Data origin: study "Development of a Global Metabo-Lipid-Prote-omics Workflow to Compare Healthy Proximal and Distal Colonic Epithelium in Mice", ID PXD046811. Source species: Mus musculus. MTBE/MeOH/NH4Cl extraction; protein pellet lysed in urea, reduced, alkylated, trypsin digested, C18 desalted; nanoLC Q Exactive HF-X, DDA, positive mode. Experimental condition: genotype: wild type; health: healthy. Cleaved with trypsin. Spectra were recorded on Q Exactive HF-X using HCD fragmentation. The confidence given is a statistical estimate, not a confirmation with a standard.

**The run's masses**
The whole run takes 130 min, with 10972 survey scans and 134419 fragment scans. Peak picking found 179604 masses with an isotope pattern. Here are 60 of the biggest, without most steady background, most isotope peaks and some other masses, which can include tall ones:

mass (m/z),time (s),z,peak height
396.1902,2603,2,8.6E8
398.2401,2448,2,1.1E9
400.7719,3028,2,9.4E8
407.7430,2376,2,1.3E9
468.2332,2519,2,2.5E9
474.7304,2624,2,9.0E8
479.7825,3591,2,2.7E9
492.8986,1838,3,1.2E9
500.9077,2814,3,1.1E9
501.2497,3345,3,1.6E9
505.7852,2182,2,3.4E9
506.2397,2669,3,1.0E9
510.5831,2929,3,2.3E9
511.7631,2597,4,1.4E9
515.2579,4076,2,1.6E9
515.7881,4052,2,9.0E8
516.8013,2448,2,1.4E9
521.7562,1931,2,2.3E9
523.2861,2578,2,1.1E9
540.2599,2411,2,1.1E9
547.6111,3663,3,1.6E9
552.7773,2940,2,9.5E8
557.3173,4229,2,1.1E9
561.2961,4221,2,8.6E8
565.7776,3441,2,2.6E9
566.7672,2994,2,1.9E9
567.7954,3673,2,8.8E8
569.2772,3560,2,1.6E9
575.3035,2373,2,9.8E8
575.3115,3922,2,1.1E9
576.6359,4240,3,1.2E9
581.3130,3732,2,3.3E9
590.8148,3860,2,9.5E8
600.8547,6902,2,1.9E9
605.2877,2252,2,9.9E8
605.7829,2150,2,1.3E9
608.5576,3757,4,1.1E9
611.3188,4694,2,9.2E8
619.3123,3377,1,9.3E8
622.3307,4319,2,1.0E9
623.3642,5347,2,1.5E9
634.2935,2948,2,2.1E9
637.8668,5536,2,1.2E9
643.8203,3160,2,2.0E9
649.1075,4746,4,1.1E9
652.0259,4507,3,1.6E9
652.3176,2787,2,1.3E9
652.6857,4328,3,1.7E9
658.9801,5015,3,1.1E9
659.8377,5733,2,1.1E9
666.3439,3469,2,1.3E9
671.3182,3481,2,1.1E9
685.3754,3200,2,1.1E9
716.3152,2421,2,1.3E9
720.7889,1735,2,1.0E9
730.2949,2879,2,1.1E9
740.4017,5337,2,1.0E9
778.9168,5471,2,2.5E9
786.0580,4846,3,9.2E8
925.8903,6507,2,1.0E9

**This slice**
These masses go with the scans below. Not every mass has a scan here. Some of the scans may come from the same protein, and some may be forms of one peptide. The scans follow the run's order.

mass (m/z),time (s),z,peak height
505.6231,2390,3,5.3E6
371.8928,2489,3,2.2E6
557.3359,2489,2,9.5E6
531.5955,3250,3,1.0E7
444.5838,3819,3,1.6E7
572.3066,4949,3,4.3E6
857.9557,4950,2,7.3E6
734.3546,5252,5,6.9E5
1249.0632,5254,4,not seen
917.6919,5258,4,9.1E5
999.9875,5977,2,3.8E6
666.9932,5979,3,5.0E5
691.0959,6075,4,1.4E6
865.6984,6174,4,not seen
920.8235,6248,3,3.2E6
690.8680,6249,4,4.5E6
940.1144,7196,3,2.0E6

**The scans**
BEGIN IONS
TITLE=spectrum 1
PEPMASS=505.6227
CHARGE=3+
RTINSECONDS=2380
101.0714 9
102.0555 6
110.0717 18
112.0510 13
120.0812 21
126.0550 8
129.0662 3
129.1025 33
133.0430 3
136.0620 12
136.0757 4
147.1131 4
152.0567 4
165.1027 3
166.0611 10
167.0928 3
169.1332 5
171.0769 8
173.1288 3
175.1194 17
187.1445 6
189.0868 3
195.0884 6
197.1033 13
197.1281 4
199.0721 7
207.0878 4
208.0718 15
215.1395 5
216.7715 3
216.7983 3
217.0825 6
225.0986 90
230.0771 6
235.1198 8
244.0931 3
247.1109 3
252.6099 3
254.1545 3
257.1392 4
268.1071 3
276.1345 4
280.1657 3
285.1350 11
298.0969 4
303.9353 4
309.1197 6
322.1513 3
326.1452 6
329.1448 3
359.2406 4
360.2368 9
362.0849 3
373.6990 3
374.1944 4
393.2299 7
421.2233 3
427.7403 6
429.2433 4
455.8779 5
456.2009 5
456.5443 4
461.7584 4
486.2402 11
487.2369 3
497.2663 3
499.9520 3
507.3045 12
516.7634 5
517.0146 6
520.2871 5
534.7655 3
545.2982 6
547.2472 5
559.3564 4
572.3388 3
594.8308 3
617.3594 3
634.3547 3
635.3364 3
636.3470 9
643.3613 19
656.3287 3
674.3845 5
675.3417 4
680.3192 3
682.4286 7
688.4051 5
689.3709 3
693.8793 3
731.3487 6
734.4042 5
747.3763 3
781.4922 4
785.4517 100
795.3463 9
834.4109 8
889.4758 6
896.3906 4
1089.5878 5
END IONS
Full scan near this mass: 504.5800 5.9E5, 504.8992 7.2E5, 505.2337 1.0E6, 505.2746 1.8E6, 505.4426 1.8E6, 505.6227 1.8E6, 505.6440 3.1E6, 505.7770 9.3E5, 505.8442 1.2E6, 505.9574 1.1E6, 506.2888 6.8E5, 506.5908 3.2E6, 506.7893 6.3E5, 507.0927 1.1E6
ID: KTPVTVTLKENER, 0.90
Fragment annotation:
mz,ion
102.0555,imm E
175.1194,y1
429.2433,y11 3+
499.9520,p-NH3 3+
545.2982,y9 2+
547.2472,y4
594.8308,y10 2+
634.3547,y11-H2O 2+
643.3613,y11 2+
675.3417,y5
693.8793,y12 2+
889.4758,y7
1089.5878,y9

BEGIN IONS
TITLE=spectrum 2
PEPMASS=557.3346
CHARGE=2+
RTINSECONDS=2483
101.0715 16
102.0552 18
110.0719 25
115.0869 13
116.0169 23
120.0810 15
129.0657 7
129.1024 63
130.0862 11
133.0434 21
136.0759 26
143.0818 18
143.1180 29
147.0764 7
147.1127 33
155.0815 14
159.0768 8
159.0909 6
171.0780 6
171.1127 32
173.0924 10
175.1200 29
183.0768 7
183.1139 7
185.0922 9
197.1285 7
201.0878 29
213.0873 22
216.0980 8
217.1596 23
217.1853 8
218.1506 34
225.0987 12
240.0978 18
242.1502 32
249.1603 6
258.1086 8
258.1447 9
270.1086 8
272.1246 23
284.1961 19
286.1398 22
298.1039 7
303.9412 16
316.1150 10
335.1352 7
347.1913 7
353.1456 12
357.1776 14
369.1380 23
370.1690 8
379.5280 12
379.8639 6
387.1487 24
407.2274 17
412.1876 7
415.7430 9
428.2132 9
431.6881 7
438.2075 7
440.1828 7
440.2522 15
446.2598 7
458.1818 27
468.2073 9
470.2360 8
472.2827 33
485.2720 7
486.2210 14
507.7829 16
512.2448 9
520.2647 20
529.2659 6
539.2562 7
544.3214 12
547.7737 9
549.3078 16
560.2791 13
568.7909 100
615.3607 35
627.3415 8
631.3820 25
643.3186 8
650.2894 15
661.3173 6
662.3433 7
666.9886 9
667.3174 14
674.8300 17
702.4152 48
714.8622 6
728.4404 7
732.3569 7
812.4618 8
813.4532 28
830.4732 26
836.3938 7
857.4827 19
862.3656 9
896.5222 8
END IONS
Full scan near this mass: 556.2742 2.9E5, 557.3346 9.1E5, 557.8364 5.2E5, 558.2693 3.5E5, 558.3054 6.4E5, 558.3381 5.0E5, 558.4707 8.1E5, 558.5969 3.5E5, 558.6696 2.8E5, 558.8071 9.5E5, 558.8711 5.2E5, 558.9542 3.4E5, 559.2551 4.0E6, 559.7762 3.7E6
ID: GLIQAGKVEAK, 0.99
Fragment annotation:
mz,ion
101.0715,imm Q
102.0552,imm E
129.1024,y1-H2O
130.0862,y1-NH3
143.1180,a2
147.1127,y1
171.1127,b2
218.1506,y2
284.1961,b3
347.1913,y3
407.2274,y8-NH3 2+
415.7430,y8 2+
440.2522,b9-NH3 2+
446.2598,y4
472.2827,y9 2+
631.3820,y6
702.4152,y7
812.4618,y8-H2O
813.4532,y8-NH3
830.4732,y8
896.5222,b9
Looks chimeric with: EQEIAAVQAR/2 at m/z 557.80, with y1 175.1200, b2 258.1086, b3 387.1487, y5 544.3214, y6 615.3607, y7 728.4404, y8 857.4827

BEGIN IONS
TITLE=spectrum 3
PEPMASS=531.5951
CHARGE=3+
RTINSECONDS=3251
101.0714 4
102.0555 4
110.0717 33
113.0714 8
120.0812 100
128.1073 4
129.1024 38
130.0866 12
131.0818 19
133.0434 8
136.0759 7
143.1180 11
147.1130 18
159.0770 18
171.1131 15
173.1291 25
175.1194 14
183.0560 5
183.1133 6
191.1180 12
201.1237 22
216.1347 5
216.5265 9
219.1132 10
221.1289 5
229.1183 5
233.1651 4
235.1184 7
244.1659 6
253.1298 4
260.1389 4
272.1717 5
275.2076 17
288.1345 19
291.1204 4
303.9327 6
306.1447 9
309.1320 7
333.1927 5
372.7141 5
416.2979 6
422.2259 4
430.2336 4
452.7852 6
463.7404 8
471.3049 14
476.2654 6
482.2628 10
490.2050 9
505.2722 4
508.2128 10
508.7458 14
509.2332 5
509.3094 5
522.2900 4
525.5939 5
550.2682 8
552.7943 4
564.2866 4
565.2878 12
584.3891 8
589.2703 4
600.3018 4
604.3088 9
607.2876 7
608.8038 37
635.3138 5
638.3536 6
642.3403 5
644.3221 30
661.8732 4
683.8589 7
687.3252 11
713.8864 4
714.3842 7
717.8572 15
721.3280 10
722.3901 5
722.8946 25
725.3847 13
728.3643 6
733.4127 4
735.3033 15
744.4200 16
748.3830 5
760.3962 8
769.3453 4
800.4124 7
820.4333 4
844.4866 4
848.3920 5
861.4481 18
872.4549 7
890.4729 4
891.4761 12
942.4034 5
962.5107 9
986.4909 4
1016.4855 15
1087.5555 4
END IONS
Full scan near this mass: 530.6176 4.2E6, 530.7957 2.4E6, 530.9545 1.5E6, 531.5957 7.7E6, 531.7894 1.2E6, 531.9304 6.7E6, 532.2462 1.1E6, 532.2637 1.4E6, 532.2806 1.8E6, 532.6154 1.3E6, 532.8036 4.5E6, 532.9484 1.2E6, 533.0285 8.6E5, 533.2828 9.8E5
ID: HPDASVNFSEFSKK, 0.99
Fragment annotation:
mz,ion
102.0555,imm E
110.0717,imm H
120.0812,imm F
129.1024,y1-H2O
130.0866,y1-NH3
147.1130,y1
235.1184,b2
275.2076,y2
490.2050,b5-H2O
508.2128,b5
509.3094,y4
525.5939,p-H2O 3+
589.2703,b6-H2O
607.2876,b6
638.3536,y5
721.3280,b7
725.3847,y6
728.3643,y13 2+
872.4549,y7
986.4909,y8

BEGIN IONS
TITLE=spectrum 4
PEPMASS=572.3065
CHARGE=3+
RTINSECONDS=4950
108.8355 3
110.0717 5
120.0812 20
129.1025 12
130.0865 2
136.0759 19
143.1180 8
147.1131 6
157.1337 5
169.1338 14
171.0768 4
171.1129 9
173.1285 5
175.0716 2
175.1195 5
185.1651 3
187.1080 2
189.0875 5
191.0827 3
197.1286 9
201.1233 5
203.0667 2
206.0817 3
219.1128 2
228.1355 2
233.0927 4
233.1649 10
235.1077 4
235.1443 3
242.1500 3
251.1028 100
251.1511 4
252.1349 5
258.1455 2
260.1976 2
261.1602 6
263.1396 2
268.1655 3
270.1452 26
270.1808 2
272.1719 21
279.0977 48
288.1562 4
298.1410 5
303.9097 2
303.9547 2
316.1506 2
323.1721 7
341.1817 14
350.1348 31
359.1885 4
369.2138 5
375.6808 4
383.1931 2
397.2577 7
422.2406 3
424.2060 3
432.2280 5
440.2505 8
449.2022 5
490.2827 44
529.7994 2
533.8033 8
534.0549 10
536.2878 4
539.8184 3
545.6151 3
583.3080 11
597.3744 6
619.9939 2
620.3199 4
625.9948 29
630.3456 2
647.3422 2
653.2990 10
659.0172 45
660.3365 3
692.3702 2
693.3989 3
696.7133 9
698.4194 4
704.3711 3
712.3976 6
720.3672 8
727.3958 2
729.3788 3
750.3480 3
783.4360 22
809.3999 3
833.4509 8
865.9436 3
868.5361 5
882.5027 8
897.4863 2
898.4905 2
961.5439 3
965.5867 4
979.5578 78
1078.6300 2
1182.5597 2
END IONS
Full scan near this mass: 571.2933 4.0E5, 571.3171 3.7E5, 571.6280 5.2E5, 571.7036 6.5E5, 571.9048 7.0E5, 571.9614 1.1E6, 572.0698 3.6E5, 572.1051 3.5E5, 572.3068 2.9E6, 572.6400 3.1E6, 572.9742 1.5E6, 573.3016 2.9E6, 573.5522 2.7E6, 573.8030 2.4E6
ID: DYAVSTVPVADSLHLK, 0.99
Fragment annotation:
mz,ion
110.0717,imm H
129.1025,y1-H2O
130.0865,y1-NH3
136.0759,imm Y
143.1180,int. AV-CO
147.1131,y1
169.1338,int. VP-CO
171.0768,int. ST-H2O
171.1129,int. AV
173.1285,int. TV-CO
175.0716,int. DS-CO
187.1080,int. VS
189.0875,int. ST
197.1286,int. VP
201.1233,int. TV
203.0667,int. DS
235.1077,int. YA
251.1028,a2
251.1511,int. LH
258.1455,int. AVS
260.1976,y2
268.1655,int. PVA
270.1452,int. VST-H2O
279.0977,b2
288.1562,int. VST
298.1410,int. DSL-H2O
316.1506,int. DSL
350.1348,b3
383.1931,int. PVAD
397.2577,y3
449.2022,b4
490.2827,y9 2+
539.8184,y10 2+
583.3080,int. PVADSL
597.3744,y5
712.3976,y6
783.4360,y7
882.5027,y8
961.5439,y9-H2O
979.5578,y9
1078.6300,y10

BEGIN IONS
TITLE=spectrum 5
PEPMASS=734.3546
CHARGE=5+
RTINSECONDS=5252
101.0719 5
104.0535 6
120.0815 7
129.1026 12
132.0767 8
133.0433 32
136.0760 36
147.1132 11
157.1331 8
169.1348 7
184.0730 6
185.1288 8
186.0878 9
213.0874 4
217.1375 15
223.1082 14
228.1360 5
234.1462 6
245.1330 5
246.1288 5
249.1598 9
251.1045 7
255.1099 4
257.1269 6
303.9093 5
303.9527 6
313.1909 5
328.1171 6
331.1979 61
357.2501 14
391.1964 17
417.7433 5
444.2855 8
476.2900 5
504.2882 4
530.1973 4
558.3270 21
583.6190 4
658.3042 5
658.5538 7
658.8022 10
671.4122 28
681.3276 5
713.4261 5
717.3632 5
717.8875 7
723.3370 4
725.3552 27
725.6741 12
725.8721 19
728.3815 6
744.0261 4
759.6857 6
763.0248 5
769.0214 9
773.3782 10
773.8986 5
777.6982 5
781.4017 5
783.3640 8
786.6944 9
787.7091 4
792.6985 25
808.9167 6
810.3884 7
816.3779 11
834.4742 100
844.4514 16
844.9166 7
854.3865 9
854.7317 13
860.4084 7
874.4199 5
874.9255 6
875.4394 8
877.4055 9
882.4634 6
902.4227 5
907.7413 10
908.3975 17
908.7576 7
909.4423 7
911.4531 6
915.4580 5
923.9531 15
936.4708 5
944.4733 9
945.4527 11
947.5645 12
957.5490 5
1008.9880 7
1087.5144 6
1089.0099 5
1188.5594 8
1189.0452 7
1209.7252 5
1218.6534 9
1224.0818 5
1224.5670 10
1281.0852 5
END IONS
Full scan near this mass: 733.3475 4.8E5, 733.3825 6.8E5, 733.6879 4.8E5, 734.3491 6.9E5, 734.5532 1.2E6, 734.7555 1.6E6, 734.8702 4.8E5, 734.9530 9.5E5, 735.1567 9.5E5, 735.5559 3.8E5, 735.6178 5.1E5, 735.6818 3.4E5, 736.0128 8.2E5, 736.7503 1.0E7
ID: IMQQMSDHRYDKLTVPDDMAANC[Carbamidomethyl]IYLNIPSK, 0.99
Fragment annotation:
mz,ion
101.0719,imm Q
104.0535,imm M
129.1026,y1-H2O
133.0433,imm C(cam)
136.0760,imm Y
147.1132,y1
186.0878,int. AN
213.0874,int. PD
217.1375,a2
228.1360,int. LN
234.1462,y2
245.1330,b2
257.1269,int. QQ
313.1909,y3-H2O
328.1171,int. PDD
331.1979,y3
391.1964,int. YLN
417.7433,y7 2+
444.2855,y4
530.1973,int. PDDMA
558.3270,y5
671.4122,y6
769.0214,b19 3+
792.6985,b20 3+
816.3779,b21 3+
834.4742,y7
854.3865,b22 3+
874.4199,b14 2+
874.9255,b14 2+ isotope
902.4227,y16-H2O 2+
907.7413,b23 3+
923.9531,b15 2+
947.5645,y8
1087.5144,b18 2+
1188.5594,b20 2+
1224.0818,b21 2+
1281.0852,b22 2+

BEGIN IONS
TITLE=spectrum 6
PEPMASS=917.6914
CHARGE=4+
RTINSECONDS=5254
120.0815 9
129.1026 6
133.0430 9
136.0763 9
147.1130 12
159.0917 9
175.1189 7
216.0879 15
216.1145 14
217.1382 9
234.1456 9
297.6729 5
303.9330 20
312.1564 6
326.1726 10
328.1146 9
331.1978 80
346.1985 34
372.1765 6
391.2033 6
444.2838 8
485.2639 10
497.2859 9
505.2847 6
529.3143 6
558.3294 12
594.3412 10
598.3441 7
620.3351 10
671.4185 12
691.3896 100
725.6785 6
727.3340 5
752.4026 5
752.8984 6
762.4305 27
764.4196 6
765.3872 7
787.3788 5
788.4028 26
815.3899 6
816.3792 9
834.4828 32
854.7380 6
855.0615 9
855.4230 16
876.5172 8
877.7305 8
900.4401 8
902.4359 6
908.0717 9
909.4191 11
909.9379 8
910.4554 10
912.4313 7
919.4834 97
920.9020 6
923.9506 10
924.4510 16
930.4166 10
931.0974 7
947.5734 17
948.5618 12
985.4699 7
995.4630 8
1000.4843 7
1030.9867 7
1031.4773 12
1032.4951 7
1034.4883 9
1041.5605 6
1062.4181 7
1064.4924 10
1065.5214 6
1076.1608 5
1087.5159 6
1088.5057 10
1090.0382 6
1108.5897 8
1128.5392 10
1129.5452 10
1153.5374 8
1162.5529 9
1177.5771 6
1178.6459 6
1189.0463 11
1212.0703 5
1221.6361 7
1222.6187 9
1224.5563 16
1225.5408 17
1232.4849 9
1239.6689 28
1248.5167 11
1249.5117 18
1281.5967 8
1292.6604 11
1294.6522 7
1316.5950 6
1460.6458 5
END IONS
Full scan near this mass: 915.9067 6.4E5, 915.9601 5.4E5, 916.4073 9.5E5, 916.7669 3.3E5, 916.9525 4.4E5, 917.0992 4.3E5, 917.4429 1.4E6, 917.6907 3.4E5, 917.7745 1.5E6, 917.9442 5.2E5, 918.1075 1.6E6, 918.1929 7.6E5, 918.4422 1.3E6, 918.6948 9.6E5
Same neutral mass as scan 5, at another charge and at about the same time. Recurring here: that scan's y1, y2, y3, y4, y5, y6, y7 and y8.
ID: IMQQMSDHRYDKLTVPDDMAANC[Carbamidomethyl]IYLNIPSK, 0.90
Fragment annotation:
mz,ion
129.1026,y1-H2O
133.0430,imm C(cam)
136.0763,imm Y
147.1130,y1
217.1382,a2
234.1456,y2
312.1564,int. VPD
328.1146,int. PDD
331.1978,y3
444.2838,y4
558.3294,y5
671.4185,y6
815.3899,b13-NH3 2+
816.3792,b21 3+
834.4828,y7
902.4359,y16-H2O 2+
923.9506,b15 2+
924.4510,b15 2+ isotope
947.5734,y8
1087.5159,b18 2+
1221.6361,y10
1292.6604,y11

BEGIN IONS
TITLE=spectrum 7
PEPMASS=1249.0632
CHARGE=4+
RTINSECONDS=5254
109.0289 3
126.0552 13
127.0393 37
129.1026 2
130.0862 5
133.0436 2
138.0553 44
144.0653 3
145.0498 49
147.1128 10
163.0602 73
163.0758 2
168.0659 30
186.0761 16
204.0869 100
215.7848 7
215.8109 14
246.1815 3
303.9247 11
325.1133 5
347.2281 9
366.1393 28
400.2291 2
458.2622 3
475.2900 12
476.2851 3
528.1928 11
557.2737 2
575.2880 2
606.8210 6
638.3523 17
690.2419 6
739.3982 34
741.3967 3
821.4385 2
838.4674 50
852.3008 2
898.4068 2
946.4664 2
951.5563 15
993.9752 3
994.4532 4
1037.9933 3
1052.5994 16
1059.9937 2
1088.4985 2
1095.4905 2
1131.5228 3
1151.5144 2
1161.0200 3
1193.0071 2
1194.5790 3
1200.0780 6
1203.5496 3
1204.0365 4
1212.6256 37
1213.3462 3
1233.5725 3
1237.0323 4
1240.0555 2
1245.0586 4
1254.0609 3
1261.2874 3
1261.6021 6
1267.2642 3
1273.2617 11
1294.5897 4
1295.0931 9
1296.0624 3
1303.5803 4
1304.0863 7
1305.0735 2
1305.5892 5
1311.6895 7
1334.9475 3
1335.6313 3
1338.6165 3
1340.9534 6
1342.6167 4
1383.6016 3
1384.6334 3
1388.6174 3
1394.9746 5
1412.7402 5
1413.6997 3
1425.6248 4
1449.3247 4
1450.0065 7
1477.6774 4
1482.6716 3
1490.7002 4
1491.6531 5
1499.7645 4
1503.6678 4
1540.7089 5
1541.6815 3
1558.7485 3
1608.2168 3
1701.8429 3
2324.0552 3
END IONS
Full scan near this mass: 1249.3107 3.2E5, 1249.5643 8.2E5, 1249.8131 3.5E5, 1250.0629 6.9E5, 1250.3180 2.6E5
ID: RKDINSTAQNVM[Oxidation]FYDMGSGSTVC[Carbamidomethyl]TIVTYQTVK carrying about 1363 Da of N-glycan of unsettled composition, 0.90
Fragment annotation:
mz,ion
129.1026,y1-H2O
130.0862,y1-NH3
133.0436,imm C(cam)
138.0553,HexNAc fragment
144.0653,HexNAc fragment
147.1128,y1
168.0659,HexNAc-2H2O
186.0761,HexNAc-H2O
204.0869,HexNAc
246.1815,y2
347.2281,y3
366.1393,HexHexNAc
400.2291,b3
458.2622,y4-NH3
475.2900,y4
476.2851,y8 2+
528.1928,Hex2HexNAc
606.8210,y10 2+
638.3523,y5
739.3982,y6
741.3967,y13-H2O 2+
821.4385,y7-NH3
838.4674,y7
951.5563,y8
994.4532,b17 2+
1052.5994,y9
1095.4905,b29 3+
1131.5228,Y5 4+
1151.5144,b21-H2O 2+
1212.6256,y10
1311.6895,y11
1388.6174,b25-NH3 2+
1394.9746,Y2+Fuc 3+
1412.7402,y12
1499.7645,y13

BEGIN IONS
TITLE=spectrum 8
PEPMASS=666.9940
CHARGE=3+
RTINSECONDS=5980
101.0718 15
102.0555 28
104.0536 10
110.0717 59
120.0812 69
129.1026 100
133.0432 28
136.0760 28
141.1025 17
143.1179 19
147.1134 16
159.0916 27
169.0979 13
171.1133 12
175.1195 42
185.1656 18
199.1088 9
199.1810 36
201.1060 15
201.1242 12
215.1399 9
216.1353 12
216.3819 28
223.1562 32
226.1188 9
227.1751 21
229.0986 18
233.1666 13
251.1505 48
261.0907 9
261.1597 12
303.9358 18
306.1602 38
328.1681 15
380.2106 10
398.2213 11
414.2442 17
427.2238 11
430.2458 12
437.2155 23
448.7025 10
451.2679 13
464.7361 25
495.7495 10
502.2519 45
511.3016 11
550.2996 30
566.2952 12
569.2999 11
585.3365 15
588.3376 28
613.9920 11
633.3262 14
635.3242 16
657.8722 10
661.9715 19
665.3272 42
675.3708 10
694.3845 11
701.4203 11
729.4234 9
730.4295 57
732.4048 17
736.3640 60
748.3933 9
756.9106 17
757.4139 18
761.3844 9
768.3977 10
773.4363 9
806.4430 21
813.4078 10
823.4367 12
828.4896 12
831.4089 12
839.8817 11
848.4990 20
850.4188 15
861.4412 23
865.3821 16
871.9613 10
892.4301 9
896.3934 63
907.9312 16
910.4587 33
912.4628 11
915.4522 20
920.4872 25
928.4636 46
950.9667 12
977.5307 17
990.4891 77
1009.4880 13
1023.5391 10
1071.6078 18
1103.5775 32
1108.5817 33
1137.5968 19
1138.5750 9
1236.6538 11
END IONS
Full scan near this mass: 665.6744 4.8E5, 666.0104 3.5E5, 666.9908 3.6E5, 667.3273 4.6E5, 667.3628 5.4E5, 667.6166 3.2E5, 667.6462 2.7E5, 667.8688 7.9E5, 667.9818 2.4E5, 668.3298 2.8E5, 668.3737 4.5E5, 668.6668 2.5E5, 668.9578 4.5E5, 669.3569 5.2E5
ID: VTRVEFEELC[Carbamidomethyl]ADLFDR, 0.99
Fragment annotation:
mz,ion
102.0555,imm E
120.0812,imm F
133.0432,imm C(cam)
175.1195,y1
201.1242,b2
437.2155,y3
448.7025,y7 2+
495.7495,b8 2+
550.2996,y4
585.3365,b5
665.3272,y5
732.4048,b6
736.3640,y6
861.4412,b7
896.3934,y7
990.4891,b8
1009.4880,y8
1103.5775,b9
Looks chimeric with: HLFLTSKPMVYLVNLSEKDYIR/4 at m/z 667.37, with b2 251.1505, b3 398.2213, y3 451.2679, b4 511.3016, y4 566.2952, y6 823.4367, y7 910.4587, y9 1137.5968, y10 1236.6538

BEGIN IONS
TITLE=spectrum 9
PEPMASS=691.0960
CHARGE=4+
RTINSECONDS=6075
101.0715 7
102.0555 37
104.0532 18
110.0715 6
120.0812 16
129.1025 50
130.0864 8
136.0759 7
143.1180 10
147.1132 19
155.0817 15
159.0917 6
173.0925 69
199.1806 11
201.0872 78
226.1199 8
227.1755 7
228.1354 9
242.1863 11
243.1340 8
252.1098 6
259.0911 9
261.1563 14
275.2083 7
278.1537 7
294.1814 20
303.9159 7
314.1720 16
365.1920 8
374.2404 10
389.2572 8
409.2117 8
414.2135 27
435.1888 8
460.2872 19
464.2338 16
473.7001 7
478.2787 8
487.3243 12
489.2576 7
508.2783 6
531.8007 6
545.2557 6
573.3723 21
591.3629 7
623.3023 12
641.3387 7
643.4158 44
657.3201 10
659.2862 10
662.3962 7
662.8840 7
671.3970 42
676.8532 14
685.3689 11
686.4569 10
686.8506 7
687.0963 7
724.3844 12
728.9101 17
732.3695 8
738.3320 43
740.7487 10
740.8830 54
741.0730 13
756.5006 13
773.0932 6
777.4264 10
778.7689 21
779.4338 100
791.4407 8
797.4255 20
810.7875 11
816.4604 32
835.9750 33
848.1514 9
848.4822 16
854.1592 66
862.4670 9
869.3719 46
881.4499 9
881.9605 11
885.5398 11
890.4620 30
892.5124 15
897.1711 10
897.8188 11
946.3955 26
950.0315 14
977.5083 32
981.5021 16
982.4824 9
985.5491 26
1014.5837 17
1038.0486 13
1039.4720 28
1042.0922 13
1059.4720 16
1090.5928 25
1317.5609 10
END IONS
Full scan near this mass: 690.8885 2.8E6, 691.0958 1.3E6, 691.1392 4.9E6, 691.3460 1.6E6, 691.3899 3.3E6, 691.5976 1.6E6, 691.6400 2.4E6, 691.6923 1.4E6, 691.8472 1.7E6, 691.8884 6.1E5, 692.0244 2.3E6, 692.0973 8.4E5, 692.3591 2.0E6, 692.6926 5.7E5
ID: LKTVLSANADHMAQIEGLMDDVDFK, 0.99
Fragment annotation:
mz,ion
101.0715,imm Q
102.0555,imm E
104.0532,imm M
110.0715,imm H
120.0812,imm F
129.1025,y1-H2O
130.0864,y1-NH3
147.1132,y1
242.1863,b2
294.1814,y2
409.2117,y3
435.1888,y7 2+
508.2783,y4
623.3023,y5
641.3387,b12 2+
676.8532,b13 2+
732.3695,b14-NH3 2+
738.3320,y6
740.8830,b14 2+
797.4255,b15 2+
869.3719,y7
881.4499,b17-H2O 2+
890.4620,b17 2+
1039.4720,y9
Looks chimeric with: KGDEVQC[Carbamidomethyl]EIEELGVIINK/3 at m/z 691.69, with y2 261.1563, y3 374.2404, y4 487.3243, y6 643.4158, b6 657.3201, y7 756.5006, y8 885.5398, b8 946.3955, y9 1014.5837, b9 1059.4720, b11 1317.5609

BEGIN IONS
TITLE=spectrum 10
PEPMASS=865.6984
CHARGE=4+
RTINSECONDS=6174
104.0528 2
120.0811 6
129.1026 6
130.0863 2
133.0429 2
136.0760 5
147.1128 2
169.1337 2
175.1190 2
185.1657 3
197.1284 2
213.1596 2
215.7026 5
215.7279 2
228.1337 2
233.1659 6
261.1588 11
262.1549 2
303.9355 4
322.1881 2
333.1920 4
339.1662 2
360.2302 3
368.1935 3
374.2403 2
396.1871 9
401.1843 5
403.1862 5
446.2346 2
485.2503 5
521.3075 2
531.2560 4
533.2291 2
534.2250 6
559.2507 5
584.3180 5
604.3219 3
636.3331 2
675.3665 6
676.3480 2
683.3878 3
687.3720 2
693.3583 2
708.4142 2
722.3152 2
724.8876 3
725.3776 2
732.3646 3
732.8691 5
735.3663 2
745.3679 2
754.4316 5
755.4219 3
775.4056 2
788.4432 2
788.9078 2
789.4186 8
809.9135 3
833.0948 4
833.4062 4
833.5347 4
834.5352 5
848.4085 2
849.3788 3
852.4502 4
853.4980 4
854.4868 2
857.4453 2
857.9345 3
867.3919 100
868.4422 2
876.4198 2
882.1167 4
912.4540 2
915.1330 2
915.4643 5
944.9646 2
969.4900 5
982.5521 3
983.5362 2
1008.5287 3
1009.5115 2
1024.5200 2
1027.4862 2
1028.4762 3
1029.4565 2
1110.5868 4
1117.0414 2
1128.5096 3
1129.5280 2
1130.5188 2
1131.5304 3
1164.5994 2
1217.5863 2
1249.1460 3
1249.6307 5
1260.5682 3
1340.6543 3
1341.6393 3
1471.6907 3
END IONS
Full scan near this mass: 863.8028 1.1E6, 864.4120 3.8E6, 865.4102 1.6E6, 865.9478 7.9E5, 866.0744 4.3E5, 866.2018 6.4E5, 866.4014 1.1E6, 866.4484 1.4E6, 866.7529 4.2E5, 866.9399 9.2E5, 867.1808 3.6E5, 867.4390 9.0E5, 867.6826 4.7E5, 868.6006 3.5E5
ID: LKDHLLIPVSNSEMEKVDGLLTC[Carbamidomethyl]C[Carbamidomethyl]SVFINK, 0.90
Fragment annotation:
mz,ion
104.0528,imm M
120.0811,imm F
129.1026,y1-H2O
130.0863,y1-NH3
133.0429,imm C(cam)
147.1128,y1
261.1588,y2
374.2403,y3
521.3075,y4
789.4186,b14 2+
833.5347,b7
868.4422,y15-H2O 2+
876.4198,y23 3+
1027.4862,y8
1128.5096,y9
Looks chimeric with: LFMDDQEVAVVYFR/2 at m/z 866.43, with y1 175.1190, y2 322.1881, y3 485.2503, y4 584.3180, y5 683.3878, y7 853.4980, y9 1110.5868, y11 1340.6543, y12 1471.6907

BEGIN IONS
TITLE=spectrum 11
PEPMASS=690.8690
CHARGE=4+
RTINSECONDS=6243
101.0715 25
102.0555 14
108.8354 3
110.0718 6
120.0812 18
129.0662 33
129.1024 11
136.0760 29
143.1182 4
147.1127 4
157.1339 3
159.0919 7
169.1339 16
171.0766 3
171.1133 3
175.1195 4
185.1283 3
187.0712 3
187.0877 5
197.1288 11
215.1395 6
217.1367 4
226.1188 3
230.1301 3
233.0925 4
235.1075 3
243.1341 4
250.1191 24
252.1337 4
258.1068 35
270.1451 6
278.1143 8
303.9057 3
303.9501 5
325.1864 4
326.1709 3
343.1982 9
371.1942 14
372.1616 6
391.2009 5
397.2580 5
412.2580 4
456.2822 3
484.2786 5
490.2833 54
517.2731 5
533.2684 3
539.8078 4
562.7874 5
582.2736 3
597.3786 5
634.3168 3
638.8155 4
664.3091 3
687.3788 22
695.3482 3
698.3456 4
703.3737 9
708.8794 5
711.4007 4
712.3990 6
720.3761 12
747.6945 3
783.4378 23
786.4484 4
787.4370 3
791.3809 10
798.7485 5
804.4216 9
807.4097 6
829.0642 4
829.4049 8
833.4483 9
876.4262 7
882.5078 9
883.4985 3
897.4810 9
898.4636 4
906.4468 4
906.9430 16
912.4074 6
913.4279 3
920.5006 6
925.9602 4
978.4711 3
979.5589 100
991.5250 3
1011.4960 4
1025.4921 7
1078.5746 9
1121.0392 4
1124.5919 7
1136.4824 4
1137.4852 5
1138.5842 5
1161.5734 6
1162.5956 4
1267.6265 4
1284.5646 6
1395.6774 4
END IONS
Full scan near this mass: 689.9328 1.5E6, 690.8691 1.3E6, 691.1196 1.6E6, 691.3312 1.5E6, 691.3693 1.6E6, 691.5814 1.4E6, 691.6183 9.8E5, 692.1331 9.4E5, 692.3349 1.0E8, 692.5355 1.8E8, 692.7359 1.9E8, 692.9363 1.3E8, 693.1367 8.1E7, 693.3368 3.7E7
Against scan 4, this peptide measures about 1045.55 Da heavier. Shared peaks include scan 4's y1, y3, y5, y6, y7, y8, y9 and y9 2+. Moved by the same mass: that scan's b3 to 1395.6774 (b13 here).
ID: GAEILADTFKDYAVSTVPVADSLHLK, 0.99
Fragment annotation:
mz,ion
101.0715,a2
102.0555,imm E
110.0718,imm H
120.0812,imm F
129.0662,b2
129.1024,y1-H2O
136.0760,imm Y
143.1182,int. AV-CO
147.1127,y1
157.1339,int. LA-CO
169.1339,int. VP-CO
171.1133,int. AV
185.1283,int. LA
187.0712,int. AD
197.1288,int. VP
215.1395,int. EI-CO
235.1075,int. YA
243.1341,int. EI
258.1068,b3
343.1982,a4
371.1942,b4
391.2009,int. FKD
397.2580,y3
456.2822,a5
484.2786,b5
490.2833,y9 2+
597.3786,y5
698.3456,b13 2+
712.3990,y6
783.4378,y7
882.5078,y8
979.5589,y9
1161.5734,b11
1395.6774,b13

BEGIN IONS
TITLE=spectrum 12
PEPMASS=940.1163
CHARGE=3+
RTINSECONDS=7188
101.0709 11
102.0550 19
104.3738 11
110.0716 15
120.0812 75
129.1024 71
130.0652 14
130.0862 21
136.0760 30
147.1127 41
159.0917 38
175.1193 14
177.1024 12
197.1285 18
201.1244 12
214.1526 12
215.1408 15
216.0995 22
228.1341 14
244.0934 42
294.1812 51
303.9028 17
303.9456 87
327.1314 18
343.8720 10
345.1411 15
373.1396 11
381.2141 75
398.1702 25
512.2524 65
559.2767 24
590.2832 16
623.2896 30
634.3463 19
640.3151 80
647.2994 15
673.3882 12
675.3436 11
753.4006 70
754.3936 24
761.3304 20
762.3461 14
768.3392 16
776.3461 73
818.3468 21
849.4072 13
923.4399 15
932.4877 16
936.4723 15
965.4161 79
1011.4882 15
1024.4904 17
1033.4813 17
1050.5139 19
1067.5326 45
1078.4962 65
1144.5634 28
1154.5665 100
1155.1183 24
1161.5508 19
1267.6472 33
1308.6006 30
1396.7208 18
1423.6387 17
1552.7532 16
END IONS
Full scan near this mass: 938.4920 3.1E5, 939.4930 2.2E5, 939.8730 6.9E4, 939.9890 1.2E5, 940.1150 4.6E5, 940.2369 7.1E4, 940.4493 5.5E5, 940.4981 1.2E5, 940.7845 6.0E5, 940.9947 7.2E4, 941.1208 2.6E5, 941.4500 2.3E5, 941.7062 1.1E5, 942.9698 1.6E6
ID: KIDSDSDGFLTENELSQWIQMSFK, 0.99
Fragment annotation:
mz,ion
101.0709,imm Q
102.0550,imm E
120.0812,imm F
129.1024,y1-H2O
130.0862,y1-NH3
147.1127,y1
159.0917,imm W
197.1285,int. LT-H2O
201.1244,int. LS
215.1408,int. LT
216.0995,int. SQ
244.0934,int. EN
294.1812,y2
327.1314,int. TEN-H2O
345.1411,int. TEN
381.2141,y3
512.2524,y4
559.2767,b5
590.2832,b11 2+
623.2896,y5-NH3
640.3151,y5
753.4006,y6
761.3304,b7
776.3461,b14 2+
818.3468,b8
965.4161,b9
1033.4813,b18 2+
1050.5139,y8-NH3
1067.5326,y8
1078.4962,b10
1154.5665,y9
1161.5508,b11-H2O
1267.6472,y10
1308.6006,b12
1396.7208,y11

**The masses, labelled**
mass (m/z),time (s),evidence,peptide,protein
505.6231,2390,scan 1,KTPVTVTLKENER,Hyou1
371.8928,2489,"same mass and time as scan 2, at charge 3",GLIQAGKVEAK,Pycr3
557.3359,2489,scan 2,GLIQAGKVEAK,Pycr3
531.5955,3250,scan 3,HPDASVNFSEFSKK,Hmgb1
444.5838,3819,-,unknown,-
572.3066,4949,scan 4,DYAVSTVPVADSLHLK,Ddah1
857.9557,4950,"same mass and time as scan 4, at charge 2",DYAVSTVPVADSLHLK,Ddah1
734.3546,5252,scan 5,IMQQMSDHRYDKLTVPDDMAANC[Carbamidomethyl]IYLNIPSK,Ddah1
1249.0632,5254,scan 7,RKDINSTAQNVM[Oxidation]FYDMGSGSTVC[Carbamidomethyl]TIVTYQTVK plus an N-glycan near 1363 Da; its composition is open,Hyou1
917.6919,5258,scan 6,IMQQMSDHRYDKLTVPDDMAANC[Carbamidomethyl]IYLNIPSK,Ddah1
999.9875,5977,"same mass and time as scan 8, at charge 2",VTRVEFEELC[Carbamidomethyl]ADLFDR,Hyou1
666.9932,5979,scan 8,VTRVEFEELC[Carbamidomethyl]ADLFDR,Hyou1
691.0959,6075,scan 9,LKTVLSANADHMAQIEGLMDDVDFK,Hyou1
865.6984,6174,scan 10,LKDHLLIPVSNSEMEKVDGLLTC[Carbamidomethyl]C[Carbamidomethyl]SVFINK,Ddah1
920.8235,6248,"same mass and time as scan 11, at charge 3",GAEILADTFKDYAVSTVPVADSLHLK,Ddah1
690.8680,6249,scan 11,GAEILADTFKDYAVSTVPVADSLHLK,Ddah1
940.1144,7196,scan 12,KIDSDSDGFLTENELSQWIQMSFK,Rcn2

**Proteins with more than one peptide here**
- Scans 1, 7, 8 and 9: 4 peptides of Hypoxia up-regulated protein 1 (Hyou1, Q9JKR6). These scans cover residues 67-79, 218-249, 316-340 and 343-358 of its 999 residues.
- Scans 4, 5, 6, 10 and 11: 4 peptides of N(G),N(G)-dimethylarginine dimethylaminohydrolase 1 (Ddah1, Q9CWS0). These scans cover residues 150-175, 200-230 and 252-281 of its 285 residues.